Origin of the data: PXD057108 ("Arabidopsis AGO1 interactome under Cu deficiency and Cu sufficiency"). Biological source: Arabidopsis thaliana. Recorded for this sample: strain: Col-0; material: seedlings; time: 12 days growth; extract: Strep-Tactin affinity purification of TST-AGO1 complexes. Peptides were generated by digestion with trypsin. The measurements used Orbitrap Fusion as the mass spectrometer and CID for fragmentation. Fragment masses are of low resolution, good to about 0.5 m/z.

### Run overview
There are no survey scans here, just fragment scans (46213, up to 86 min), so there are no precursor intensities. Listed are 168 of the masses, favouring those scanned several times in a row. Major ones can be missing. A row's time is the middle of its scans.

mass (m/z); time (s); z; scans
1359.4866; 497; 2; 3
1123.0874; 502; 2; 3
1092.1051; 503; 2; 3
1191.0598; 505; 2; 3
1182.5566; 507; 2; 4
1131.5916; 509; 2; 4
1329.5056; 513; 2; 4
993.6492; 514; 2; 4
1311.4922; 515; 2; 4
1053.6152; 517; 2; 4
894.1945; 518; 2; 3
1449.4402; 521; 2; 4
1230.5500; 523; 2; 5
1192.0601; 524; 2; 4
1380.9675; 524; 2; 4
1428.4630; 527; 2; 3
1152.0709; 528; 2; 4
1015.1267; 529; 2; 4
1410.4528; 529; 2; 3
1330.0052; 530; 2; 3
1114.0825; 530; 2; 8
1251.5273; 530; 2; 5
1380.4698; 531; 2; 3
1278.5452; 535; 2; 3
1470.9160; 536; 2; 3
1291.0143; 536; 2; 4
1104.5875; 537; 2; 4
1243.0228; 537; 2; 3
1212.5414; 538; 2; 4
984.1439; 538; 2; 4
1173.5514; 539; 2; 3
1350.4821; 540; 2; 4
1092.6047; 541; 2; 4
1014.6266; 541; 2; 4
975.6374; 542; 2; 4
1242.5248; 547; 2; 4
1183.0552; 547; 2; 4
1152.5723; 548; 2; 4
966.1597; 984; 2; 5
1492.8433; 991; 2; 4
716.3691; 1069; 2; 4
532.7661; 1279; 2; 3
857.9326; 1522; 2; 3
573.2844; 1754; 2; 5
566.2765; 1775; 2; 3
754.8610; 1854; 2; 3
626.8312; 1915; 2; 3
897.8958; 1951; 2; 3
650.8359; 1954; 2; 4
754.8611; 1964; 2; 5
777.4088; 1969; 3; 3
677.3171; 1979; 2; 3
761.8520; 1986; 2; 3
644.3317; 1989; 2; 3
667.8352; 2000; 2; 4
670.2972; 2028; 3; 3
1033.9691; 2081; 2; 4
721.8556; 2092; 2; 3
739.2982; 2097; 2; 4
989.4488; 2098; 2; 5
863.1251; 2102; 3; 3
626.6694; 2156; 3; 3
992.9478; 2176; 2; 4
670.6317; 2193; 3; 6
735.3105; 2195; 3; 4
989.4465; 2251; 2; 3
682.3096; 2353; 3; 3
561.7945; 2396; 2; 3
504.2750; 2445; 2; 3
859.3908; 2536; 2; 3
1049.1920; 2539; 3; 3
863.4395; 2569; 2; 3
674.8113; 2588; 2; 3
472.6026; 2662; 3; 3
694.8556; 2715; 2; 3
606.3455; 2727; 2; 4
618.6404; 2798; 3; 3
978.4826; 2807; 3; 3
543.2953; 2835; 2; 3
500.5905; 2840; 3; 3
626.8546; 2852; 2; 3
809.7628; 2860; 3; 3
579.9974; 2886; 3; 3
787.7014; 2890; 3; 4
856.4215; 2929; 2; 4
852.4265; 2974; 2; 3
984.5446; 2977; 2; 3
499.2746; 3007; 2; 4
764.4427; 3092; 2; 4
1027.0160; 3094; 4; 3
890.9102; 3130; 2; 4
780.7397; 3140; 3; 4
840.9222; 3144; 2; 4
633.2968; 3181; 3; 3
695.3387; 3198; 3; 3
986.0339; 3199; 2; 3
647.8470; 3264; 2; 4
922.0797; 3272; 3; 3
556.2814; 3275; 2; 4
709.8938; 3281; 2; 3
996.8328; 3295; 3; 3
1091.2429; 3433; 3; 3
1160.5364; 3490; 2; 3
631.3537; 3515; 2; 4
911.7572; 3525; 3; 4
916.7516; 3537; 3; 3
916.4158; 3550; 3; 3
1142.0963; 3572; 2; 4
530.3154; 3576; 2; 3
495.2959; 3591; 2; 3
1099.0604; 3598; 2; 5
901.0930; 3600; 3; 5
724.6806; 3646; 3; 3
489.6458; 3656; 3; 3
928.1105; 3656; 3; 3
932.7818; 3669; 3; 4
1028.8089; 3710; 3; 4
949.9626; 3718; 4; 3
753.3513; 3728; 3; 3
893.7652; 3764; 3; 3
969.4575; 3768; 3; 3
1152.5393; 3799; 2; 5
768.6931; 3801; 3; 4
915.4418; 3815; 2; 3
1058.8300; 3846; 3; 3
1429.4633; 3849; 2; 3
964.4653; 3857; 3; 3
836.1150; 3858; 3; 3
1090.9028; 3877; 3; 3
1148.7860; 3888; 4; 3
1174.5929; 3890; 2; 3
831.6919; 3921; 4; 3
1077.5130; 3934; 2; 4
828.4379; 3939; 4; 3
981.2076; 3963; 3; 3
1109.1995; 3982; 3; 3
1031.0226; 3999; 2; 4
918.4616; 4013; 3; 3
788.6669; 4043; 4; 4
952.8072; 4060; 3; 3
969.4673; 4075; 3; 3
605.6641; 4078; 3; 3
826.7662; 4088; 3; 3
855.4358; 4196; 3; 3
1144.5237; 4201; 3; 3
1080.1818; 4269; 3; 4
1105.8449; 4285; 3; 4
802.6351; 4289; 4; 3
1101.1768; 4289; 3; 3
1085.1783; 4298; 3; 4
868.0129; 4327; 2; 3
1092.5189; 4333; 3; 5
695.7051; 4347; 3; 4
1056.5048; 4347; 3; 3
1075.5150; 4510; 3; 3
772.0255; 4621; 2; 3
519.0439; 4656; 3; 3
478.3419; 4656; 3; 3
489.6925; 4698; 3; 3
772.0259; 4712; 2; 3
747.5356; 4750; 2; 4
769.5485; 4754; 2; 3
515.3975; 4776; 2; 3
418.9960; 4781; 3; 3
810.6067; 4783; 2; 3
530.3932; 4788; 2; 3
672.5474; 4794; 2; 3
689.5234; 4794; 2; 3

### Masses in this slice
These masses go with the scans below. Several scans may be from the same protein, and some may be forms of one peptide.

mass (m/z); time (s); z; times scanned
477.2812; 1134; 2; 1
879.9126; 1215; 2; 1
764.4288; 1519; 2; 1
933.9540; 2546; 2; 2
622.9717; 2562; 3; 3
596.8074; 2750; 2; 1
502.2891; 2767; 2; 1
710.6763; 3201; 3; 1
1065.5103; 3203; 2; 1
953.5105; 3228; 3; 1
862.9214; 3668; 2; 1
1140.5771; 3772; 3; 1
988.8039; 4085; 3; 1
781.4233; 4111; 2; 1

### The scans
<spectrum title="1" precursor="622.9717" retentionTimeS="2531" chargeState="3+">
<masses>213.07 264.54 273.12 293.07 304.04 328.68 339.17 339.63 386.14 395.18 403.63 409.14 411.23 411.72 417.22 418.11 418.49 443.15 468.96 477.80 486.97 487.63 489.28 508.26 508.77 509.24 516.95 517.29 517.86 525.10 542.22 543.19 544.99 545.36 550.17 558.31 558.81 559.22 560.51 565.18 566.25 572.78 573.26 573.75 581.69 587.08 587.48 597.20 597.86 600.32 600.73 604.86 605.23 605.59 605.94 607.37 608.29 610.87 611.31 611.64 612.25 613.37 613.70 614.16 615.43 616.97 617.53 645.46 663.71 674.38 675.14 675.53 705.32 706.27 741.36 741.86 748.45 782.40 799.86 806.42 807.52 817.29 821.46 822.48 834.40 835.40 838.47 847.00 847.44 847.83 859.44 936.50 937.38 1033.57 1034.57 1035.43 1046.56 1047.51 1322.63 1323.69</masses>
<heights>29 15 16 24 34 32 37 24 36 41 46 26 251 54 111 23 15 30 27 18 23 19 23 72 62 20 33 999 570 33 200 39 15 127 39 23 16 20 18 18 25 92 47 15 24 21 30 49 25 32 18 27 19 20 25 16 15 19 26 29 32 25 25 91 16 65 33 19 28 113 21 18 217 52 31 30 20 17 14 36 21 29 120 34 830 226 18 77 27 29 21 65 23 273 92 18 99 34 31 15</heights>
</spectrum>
Annotation:
517.29 y8++
834.40 b7
1033.57 y8
411.23 y6++
835.40 b7 iso1
705.32 b6
542.22 b5
545.36 y4
821.46 y6
674.38 y5
417.22 y3
1046.56 b9
572.78 y9-H2O++
1034.57 y8 iso1
847.00 b14++
936.50 y7
706.27 b6 iso1
543.19 b5 iso1
386.14 b3
822.48 y6 iso1
1047.51 b9 iso1
741.36 y12++
1322.63 b11
443.15 b4
418.11 y3 iso1
937.38 y7 iso1
1323.69 b11 iso1
Best hit: NRDGVYEPDFEKLER
ID confidence: confident, 99%
From: Chlorophyll a-b binding protein, chloroplastic (AN1_LOCUS1714, A0A654EA44)

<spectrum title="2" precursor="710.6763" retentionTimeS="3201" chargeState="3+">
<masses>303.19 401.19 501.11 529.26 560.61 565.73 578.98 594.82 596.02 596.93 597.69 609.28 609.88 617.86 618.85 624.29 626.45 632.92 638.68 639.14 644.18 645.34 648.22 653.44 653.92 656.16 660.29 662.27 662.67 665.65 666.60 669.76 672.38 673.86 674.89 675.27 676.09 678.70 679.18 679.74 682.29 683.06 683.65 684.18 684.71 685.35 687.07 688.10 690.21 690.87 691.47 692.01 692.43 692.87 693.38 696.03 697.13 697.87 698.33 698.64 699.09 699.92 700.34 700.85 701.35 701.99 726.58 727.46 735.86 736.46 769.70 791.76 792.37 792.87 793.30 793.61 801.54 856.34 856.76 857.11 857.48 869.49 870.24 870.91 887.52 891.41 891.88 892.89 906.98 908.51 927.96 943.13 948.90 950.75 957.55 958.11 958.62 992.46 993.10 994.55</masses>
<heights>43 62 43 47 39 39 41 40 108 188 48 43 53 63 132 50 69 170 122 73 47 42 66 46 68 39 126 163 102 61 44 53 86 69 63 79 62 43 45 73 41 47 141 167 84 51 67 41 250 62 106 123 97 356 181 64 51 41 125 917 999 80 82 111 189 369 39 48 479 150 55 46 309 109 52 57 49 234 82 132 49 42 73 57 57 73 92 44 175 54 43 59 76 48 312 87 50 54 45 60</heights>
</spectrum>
Annotation:
735.86 y13++
957.55 y17++
792.37 y14++
856.34 y15++
906.98 y16++
662.27 y12++
618.85 y11++
660.29 b6
303.19 y2
Best hit: DTTTQLFSENNGFGSIDKR
ID confidence: confident, 99%
From: TBC1 domain family member 15 (At5g52580, F4KG91)

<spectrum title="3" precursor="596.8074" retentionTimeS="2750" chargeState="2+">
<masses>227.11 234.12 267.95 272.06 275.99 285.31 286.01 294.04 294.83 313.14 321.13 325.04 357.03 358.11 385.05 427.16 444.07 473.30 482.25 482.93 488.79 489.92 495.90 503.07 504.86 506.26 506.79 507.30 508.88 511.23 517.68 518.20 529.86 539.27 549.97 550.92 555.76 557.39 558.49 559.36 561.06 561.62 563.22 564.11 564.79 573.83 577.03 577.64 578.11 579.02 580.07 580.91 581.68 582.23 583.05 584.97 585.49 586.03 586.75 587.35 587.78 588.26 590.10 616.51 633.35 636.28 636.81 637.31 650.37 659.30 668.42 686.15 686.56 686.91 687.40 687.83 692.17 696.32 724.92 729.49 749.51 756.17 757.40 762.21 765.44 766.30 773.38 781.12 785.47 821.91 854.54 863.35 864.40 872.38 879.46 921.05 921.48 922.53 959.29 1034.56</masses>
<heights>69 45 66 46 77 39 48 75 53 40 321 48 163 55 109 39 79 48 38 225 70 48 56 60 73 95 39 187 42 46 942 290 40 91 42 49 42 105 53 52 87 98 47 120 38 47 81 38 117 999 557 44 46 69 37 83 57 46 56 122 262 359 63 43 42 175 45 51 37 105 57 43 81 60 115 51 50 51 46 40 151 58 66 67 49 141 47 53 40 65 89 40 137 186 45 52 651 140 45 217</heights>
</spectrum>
Annotation:
517.68 y10++
921.48 y9
588.26 precursor-H2O++
321.13 y3
1034.56 y10
507.30 y5
872.38 b9
636.28 y6
749.51 y7
922.53 y9 iso1
864.40 y8
557.39 b6
539.27 b6-H2O
854.54 b9-H2O
686.56 b7
668.42 b7-H2O
773.38 b8
272.06 b3
234.12 y2
Best hit: SALGDLESVSSK
ID confidence: confident, 99%
From: Emb1703 (AXX17_At3g56080, A0A178VIL5)

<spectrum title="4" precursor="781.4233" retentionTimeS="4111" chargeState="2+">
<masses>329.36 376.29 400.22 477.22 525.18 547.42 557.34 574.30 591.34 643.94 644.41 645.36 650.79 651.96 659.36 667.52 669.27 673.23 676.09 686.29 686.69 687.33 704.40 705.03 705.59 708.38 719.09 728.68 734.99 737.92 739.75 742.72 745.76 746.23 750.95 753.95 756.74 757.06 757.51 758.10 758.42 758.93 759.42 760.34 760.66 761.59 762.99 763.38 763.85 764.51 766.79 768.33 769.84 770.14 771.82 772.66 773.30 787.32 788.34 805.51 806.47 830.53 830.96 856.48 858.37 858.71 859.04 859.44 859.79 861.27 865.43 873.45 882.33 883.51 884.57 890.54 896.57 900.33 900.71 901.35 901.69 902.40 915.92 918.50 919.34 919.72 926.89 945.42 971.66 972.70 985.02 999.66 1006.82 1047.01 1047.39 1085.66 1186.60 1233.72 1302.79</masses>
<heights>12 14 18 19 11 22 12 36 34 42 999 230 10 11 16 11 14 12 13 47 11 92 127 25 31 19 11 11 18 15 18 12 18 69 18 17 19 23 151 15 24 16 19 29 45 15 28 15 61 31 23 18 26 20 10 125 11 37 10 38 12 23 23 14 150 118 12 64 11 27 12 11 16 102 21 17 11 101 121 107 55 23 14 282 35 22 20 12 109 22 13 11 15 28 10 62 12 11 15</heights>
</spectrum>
Annotation:
644.41 y6
918.50 b8
645.36 y6 iso1
757.51 y7
858.37 y8
704.40 b6
772.66 precursor-H2O++
971.66 y9
687.33 b6-NH3
1085.66 y10
686.29 b6-H2O
805.51 b7
574.30 b5-NH3
919.34 b8 iso1
591.34 b5
972.70 y9 iso1
547.42 y5
806.47 b7 iso1
Best hit: FLDTNLTIPFAGPR
ID confidence: confident, 99%
From: hypothetical protein (AT9943_LOCUS7852, A0A7G2EEC1)

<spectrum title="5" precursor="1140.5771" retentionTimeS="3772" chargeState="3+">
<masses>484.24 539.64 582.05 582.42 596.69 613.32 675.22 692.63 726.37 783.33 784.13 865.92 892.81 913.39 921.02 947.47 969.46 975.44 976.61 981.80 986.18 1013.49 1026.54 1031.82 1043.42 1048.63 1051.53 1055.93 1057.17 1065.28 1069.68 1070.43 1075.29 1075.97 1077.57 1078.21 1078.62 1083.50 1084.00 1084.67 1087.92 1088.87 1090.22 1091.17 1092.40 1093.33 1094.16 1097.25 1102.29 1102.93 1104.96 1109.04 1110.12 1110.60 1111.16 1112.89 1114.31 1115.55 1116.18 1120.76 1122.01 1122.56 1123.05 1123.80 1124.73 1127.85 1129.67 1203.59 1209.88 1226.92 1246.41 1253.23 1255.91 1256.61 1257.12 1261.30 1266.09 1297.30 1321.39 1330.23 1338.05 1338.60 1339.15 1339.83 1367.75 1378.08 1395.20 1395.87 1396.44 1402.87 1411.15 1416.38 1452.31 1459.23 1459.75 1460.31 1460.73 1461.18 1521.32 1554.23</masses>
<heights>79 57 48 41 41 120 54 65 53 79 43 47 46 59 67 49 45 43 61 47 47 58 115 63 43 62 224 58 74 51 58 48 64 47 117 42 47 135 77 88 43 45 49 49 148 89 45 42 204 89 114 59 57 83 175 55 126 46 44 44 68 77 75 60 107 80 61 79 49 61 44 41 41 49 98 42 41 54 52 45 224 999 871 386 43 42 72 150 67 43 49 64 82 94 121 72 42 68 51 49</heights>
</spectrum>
Annotation:
1338.60 y26++
1395.87 b14
1114.31 b22++
613.32 b6-H2O or b12++
1077.57 y10
1104.96 b22-H2O++
1459.23 y28++
1110.60 b11-H2O
Best hit: TLSSLELPSSLPVASGQSVYPLDGGSSSENQRR isolated at M+1
ID confidence: tentative, 40%
Not ruled out: TLSSLELPSSLPVASGQSVYPLDGGSSSEN[Deamidated]QRR (doubtful, 25%); TLSSLELPSSLPVASGQ[Deamidated]SVYPLDGGSSSENQRR (doubtful, 15%); TLSSLELPSSLPVASGQSVYPLDGGSSSENQ[Deamidated]RR (doubtful, 5%)
The 1 Da shift has two readings: isotope or deamidation.
From: TBC1 domain family member 15 (At5g52580, F4KG91)

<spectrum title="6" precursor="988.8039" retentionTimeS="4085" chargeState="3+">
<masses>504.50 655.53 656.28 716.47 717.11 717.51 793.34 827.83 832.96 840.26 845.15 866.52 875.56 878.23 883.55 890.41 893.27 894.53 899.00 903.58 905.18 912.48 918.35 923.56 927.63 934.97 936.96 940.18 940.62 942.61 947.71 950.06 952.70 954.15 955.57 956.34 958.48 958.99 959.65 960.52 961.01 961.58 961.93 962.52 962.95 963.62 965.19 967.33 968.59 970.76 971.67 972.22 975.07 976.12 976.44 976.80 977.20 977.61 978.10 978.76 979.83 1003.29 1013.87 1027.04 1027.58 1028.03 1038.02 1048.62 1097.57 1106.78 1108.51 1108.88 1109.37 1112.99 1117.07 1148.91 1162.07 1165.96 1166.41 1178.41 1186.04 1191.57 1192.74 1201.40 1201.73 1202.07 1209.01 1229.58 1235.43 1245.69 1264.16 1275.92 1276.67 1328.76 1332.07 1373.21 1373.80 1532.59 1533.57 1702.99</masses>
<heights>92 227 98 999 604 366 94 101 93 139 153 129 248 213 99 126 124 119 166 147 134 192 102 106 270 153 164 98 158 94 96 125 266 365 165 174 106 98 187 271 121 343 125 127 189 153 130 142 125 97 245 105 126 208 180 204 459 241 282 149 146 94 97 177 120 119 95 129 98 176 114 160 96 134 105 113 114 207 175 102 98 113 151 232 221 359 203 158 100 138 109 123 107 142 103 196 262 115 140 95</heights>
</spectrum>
Annotation:
716.47 y14++
1201.40 y23++
655.53 y7
976.80 y19++
1027.04 y20++
1108.88 y21++
890.41 y17++
1532.59 b14
1097.57 b20++
Best hit: TAENFANYTGDQGYPGGRFFDPLGLAGK isolated at M+1
ID confidence: leaning, 70%
Not ruled out: TAENFAN[Deamidated]YTGDQGYPGGRFFDPLGLAGK (doubtful, 15%); something unlisted (doubtful, 15%)
The 1 Da shift has two readings: isotope or deamidation.
From: Chlorophyll a-b binding protein, chloroplastic (AN1_LOCUS1714, A0A654EA44)

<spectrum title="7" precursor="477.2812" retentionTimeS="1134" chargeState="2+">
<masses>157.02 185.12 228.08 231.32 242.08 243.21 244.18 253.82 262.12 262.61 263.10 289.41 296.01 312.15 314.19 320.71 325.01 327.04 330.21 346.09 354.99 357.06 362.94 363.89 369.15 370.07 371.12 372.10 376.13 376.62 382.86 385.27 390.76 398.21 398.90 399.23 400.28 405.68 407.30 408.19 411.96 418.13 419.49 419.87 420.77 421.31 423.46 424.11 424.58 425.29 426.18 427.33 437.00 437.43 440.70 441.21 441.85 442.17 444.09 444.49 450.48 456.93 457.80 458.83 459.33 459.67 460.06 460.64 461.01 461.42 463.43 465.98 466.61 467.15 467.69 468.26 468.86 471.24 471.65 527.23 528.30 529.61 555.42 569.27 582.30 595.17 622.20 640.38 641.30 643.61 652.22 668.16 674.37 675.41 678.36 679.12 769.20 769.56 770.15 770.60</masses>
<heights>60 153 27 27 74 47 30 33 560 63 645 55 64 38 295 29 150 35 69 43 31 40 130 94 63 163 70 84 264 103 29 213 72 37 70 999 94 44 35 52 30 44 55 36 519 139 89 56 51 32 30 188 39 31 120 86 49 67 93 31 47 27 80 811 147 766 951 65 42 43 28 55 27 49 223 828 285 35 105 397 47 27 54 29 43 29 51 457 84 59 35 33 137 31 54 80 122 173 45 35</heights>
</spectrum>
Annotation:
399.23 y3
468.26 precursor-H2O++
262.12 y2
420.77 y7++
640.38 y5
527.23 y4
314.19 b3
385.27 y6++
427.33 b4
769.56 y6
185.12 b2
674.37 b6-H2O
400.28 y3 iso1
641.30 y5 iso1
555.42 b5
528.30 y4 iso1
Best hit: LAEIKHSR
ID confidence: confident, 99%
From: Chlorophyll a-b binding protein, chloroplastic (AN1_LOCUS1714, A0A654EA44)

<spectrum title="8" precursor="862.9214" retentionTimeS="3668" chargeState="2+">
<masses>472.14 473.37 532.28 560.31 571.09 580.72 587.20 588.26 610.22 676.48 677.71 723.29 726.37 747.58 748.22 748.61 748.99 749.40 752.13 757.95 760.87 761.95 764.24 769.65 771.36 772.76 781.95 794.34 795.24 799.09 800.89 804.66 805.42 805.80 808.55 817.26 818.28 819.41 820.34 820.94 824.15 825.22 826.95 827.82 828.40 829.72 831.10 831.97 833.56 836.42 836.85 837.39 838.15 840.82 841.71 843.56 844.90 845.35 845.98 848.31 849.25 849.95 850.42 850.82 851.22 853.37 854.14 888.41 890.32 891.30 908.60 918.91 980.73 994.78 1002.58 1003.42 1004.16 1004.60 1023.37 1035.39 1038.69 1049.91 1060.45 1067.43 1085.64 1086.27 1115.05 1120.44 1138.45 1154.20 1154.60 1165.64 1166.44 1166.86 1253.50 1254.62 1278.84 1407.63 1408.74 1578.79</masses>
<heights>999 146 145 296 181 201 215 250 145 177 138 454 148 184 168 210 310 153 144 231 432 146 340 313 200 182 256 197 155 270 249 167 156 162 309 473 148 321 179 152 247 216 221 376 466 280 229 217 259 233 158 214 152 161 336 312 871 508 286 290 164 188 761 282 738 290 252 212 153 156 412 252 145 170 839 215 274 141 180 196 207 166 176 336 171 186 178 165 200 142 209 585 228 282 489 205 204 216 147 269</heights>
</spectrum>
Annotation:
472.14 y4
1002.58 y9
1165.64 y10
1253.50 b11
817.26 y7
723.29 b6
760.87 y13++
908.60 b8
819.41 b7-H2O
560.31 b5
1578.79 b14
1166.44 y10 iso1
1407.63 y12
1003.42 y9 iso1
587.20 y5
888.41 y8
1254.62 b11 iso1
1138.45 b10
1120.44 b10-H2O
891.30 b8-NH3
890.32 b8-H2O
818.28 y7 iso1
1408.74 y12 iso1
532.28 a5
Best hit: GFLELYNAETDPEVK
ID confidence: confident, 99%
From: Emb1703 (AXX17_At3g56080, A0A178VIL5)

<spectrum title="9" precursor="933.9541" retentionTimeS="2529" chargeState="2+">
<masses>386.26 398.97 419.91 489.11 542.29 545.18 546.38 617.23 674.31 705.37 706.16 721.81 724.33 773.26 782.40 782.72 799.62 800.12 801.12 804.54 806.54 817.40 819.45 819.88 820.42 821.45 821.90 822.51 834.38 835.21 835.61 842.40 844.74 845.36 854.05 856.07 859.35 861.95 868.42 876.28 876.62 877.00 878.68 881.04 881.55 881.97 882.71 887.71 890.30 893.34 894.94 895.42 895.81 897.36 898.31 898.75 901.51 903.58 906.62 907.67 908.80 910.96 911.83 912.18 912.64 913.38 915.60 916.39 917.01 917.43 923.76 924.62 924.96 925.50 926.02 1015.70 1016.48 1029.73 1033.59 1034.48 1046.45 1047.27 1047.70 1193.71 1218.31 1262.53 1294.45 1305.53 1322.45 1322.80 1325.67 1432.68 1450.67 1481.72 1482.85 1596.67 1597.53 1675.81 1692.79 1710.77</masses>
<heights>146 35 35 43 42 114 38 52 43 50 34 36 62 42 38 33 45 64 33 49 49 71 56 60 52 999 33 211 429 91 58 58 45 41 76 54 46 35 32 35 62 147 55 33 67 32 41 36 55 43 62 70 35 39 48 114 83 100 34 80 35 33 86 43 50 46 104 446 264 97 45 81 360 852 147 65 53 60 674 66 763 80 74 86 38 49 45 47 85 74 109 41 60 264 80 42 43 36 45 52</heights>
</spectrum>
Same neutral mass as scan 1, in a different charge state and at about the same time. Recurring here: that scan's b6, b7, b9, b11, y4, y5, y6 and y8.
Annotation:
821.45 y6
1046.45 b9
1033.59 y8
834.38 b7
924.96 precursor-H2O++
1481.72 y12
877.00 y14++
386.26 b3
545.18 y4
1325.67 y10
835.21 b7 iso1
1193.71 b10
1322.45 b11
1047.27 b9 iso1
1482.85 y12 iso1
817.40 b7-NH3
1034.48 y8 iso1
1450.67 b12
705.37 b6
1305.53 b11-NH3
913.38 b8-H2O
1692.79 b14
1597.53 y13 iso1
674.31 y5
542.29 b5
1596.67 y13
1432.68 b12-H2O
1675.81 b14-NH3
Best hit: NRDGVYEPDFEKLER
ID confidence: confident, 99%
From: Chlorophyll a-b binding protein, chloroplastic (AN1_LOCUS1714, A0A654EA44)

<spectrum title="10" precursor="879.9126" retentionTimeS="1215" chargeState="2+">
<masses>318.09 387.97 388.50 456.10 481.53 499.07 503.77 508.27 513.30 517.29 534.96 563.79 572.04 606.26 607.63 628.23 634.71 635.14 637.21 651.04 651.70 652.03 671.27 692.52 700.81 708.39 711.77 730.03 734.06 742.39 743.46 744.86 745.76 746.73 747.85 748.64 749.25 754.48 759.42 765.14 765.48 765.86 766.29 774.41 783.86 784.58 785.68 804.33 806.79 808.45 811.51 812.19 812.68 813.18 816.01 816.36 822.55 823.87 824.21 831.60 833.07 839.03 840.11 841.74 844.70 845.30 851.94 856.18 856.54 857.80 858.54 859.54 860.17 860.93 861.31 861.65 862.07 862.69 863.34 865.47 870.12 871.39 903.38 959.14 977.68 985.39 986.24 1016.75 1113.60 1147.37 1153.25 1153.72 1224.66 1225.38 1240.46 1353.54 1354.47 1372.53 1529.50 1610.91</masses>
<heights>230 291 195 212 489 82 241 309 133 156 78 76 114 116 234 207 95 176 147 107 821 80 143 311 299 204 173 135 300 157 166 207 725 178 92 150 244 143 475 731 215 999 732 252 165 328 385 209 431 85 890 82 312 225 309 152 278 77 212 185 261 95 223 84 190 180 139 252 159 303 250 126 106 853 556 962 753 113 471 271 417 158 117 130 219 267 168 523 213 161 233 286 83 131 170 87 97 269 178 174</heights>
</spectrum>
Annotation:
1016.75 y9
806.79 b16++
692.52 y12++
1153.72 y10
985.39 b10
856.18 b9
774.41 y7
1113.60 b11
628.23 y6-H2O
986.24 b10 iso1
743.46 b8
517.29 y5
903.38 y8
606.26 b7
1353.54 b13-H2O
Best hit: SSSGGTEHIEKEEPSGK
ID confidence: confident, 99%
From: Emb1703 (AXX17_At3g56080, A0A178VIL5)

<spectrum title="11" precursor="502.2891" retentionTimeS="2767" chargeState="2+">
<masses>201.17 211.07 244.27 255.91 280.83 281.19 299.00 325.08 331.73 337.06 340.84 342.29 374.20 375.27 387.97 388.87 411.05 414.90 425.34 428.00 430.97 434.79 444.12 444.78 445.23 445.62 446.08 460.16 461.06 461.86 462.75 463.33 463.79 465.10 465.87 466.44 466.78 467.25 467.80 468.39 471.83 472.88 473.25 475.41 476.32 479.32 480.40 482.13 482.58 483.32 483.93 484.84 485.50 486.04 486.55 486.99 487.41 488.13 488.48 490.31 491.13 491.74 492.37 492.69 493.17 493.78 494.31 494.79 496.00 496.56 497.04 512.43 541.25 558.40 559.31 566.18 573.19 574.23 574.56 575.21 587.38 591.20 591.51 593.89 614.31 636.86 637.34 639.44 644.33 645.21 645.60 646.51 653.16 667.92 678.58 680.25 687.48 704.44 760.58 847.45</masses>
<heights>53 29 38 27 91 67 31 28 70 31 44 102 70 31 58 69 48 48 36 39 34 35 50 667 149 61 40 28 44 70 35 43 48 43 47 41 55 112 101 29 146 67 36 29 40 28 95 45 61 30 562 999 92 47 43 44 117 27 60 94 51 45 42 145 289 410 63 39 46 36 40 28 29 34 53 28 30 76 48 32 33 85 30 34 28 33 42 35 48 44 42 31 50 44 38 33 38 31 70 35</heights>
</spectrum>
Annotation:
493.78 precursor-H2O++
487.41 b4
342.29 y3-NH3
760.58 y7
574.56 y6
244.27 b2
558.40 b5
Best hit: RSWGASLVK
ID confidence: tentative, 40%
Not ruled out: something unlisted (tentative, 60%)
From: BRCT domain-containing protein (AXX17_At4g03870, A0A178V4U2), if the peptide is right

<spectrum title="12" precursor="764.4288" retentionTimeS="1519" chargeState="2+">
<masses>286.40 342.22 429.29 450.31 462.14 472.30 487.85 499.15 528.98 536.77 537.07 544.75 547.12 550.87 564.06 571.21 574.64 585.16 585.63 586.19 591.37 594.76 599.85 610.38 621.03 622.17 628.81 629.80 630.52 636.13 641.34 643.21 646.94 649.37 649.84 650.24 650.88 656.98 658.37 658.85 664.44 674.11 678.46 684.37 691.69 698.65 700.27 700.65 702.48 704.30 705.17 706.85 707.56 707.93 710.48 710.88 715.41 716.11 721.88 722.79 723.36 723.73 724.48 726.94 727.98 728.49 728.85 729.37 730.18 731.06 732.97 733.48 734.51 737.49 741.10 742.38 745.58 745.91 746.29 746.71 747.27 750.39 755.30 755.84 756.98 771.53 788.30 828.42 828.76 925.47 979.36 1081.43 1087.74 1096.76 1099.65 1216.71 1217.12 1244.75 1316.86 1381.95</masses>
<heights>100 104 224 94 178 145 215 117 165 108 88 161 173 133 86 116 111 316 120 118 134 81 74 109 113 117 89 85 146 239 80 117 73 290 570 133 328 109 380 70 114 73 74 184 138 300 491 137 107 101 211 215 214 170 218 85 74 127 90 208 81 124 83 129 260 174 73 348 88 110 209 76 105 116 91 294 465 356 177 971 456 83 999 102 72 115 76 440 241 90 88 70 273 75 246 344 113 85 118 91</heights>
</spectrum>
Annotation:
755.30 precursor-H2O++
700.27 b7
828.42 y8
658.37 y13++
1216.71 y12
585.16 b6 or y5
1087.74 y11
1099.65 b11
429.29 y4
684.37 y6
472.30 y9++
771.53 y7
1381.95 b14
925.47 b10-H2O or y9-H2O
599.85 y12-H2O++
1081.43 b11-H2O
Best hit: IVVEGSDGSVRPGKK
ID confidence: confident, 99%
From: Emb1703 (AXX17_At3g56080, A0A178VIL5)

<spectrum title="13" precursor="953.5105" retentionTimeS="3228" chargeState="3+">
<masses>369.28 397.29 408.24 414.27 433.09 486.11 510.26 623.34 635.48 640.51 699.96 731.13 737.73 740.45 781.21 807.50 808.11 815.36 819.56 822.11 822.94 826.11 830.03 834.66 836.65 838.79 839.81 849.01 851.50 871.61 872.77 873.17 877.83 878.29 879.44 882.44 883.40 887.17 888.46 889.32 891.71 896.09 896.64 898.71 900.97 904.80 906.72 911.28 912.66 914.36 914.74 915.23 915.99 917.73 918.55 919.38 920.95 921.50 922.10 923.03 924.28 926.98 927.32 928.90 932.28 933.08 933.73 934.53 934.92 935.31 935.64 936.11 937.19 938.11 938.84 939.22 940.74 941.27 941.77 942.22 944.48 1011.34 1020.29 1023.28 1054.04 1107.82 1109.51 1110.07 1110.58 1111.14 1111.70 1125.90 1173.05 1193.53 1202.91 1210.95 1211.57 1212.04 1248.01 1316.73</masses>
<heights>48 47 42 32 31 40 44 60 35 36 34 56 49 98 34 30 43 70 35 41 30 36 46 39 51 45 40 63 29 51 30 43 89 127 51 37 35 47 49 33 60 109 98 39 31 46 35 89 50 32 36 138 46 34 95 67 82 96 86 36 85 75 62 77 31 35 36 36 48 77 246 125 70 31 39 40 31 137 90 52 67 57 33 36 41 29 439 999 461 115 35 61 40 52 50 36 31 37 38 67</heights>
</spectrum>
Annotation:
1110.07 y19++
935.64 b9
915.23 b17++
740.45 y19+++
918.55 y15++ or b9-NH3
877.83 y23+++
815.36 y6
Best hit: ILENGIPVVSNQVQHSIVDMRPQQR isolated at M+1
ID confidence: leaning, 65%
Not ruled out: something unlisted (doubtful, 35%)
From: hypothetical protein (AT9943_LOCUS7852, A0A7G2EEC1), if the peptide is right

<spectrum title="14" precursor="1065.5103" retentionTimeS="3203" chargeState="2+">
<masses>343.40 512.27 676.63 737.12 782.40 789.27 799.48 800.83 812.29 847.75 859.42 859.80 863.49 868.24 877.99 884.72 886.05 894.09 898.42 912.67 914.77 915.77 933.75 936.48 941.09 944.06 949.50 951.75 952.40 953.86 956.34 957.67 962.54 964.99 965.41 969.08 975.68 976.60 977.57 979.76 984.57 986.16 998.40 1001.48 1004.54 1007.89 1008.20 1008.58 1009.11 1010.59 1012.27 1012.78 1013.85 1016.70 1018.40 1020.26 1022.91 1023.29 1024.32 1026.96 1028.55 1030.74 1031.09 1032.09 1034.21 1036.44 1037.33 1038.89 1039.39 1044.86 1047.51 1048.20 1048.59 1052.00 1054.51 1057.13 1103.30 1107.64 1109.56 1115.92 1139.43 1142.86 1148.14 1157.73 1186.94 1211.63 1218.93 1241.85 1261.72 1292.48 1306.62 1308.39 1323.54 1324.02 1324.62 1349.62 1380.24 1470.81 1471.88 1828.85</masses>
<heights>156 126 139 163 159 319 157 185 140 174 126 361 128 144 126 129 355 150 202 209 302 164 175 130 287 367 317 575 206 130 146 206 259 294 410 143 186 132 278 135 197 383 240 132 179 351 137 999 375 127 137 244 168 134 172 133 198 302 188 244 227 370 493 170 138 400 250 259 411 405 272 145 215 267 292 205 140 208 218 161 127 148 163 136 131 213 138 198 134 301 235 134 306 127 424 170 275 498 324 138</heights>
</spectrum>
Annotation:
1470.81 y13
1007.89 y18++
1471.88 y13 iso1
789.27 b7-H2O
1323.54 y12
1023.29 b9
1107.64 y10
957.67 y17++
1024.32 b9 iso1
1308.39 b12
Best hit: DTTTQLFSENNGFGSIDKR
ID confidence: fairly confident, 90%
From: TBC1 domain family member 15 (At5g52580, F4KG91)

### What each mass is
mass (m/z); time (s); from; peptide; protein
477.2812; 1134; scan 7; LAEIKHSR; Chlorophyll a-b binding protein, chloroplastic (A0A654EA44)
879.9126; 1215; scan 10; SSSGGTEHIEKEEPSGK; Emb1703 (A0A178VIL5)
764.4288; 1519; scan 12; IVVEGSDGSVRPGKK; Emb1703 (A0A178VIL5)
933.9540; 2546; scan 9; NRDGVYEPDFEKLER; Chlorophyll a-b binding protein, chloroplastic (A0A654EA44)
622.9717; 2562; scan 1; NRDGVYEPDFEKLER; Chlorophyll a-b binding protein, chloroplastic (A0A654EA44)
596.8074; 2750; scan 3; SALGDLESVSSK; Emb1703 (A0A178VIL5)
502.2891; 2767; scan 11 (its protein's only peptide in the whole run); RSWGASLVK (only a guess); BRCT domain-containing protein (A0A178V4U2), if the peptide is right (rests on one peptide)
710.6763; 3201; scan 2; DTTTQLFSENNGFGSIDKR; TBC1 domain family member 15 (F4KG91)
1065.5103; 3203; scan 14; DTTTQLFSENNGFGSIDKR; TBC1 domain family member 15 (F4KG91)
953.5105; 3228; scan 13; ILENGIPVVSNQVQHSIVDMRPQQR isolated at M+1 (uncertain); hypothetical protein (A0A7G2EEC1), if the peptide is right
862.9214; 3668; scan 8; GFLELYNAETDPEVK; Emb1703 (A0A178VIL5)
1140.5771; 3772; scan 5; TLSSLELPSSLPVASGQSVYPLDGGSSSENQRR isolated at M+1 (uncertain); TBC1 domain family member 15 (F4KG91)
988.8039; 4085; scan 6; TAENFANYTGDQGYPGGRFFDPLGLAGK isolated at M+1 (uncertain); Chlorophyll a-b binding protein, chloroplastic (A0A654EA44)
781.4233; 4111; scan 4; FLDTNLTIPFAGPR; hypothetical protein (A0A7G2EEC1)

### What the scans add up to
- Scans 1, 6, 7 and 9: 3 peptides of Chlorophyll a-b binding protein, chloroplastic (AN1_LOCUS1714, A0A654EA44). These scans cover residues 181-223 and 226-233 of its 258 residues.
- Scans 2, 5 and 14: 2 peptides of TBC1 domain family member 15 (At5g52580, F4KG91). These scans cover residues 183-215 and 261-279 of its 690 residues.
- Scans 3, 8, 10 and 12: 4 peptides of Emb1703 (AXX17_At3g56080, A0A178VIL5). These scans cover residues 166-177, 614-630, 838-852 and 867-881 of its 1123 residues.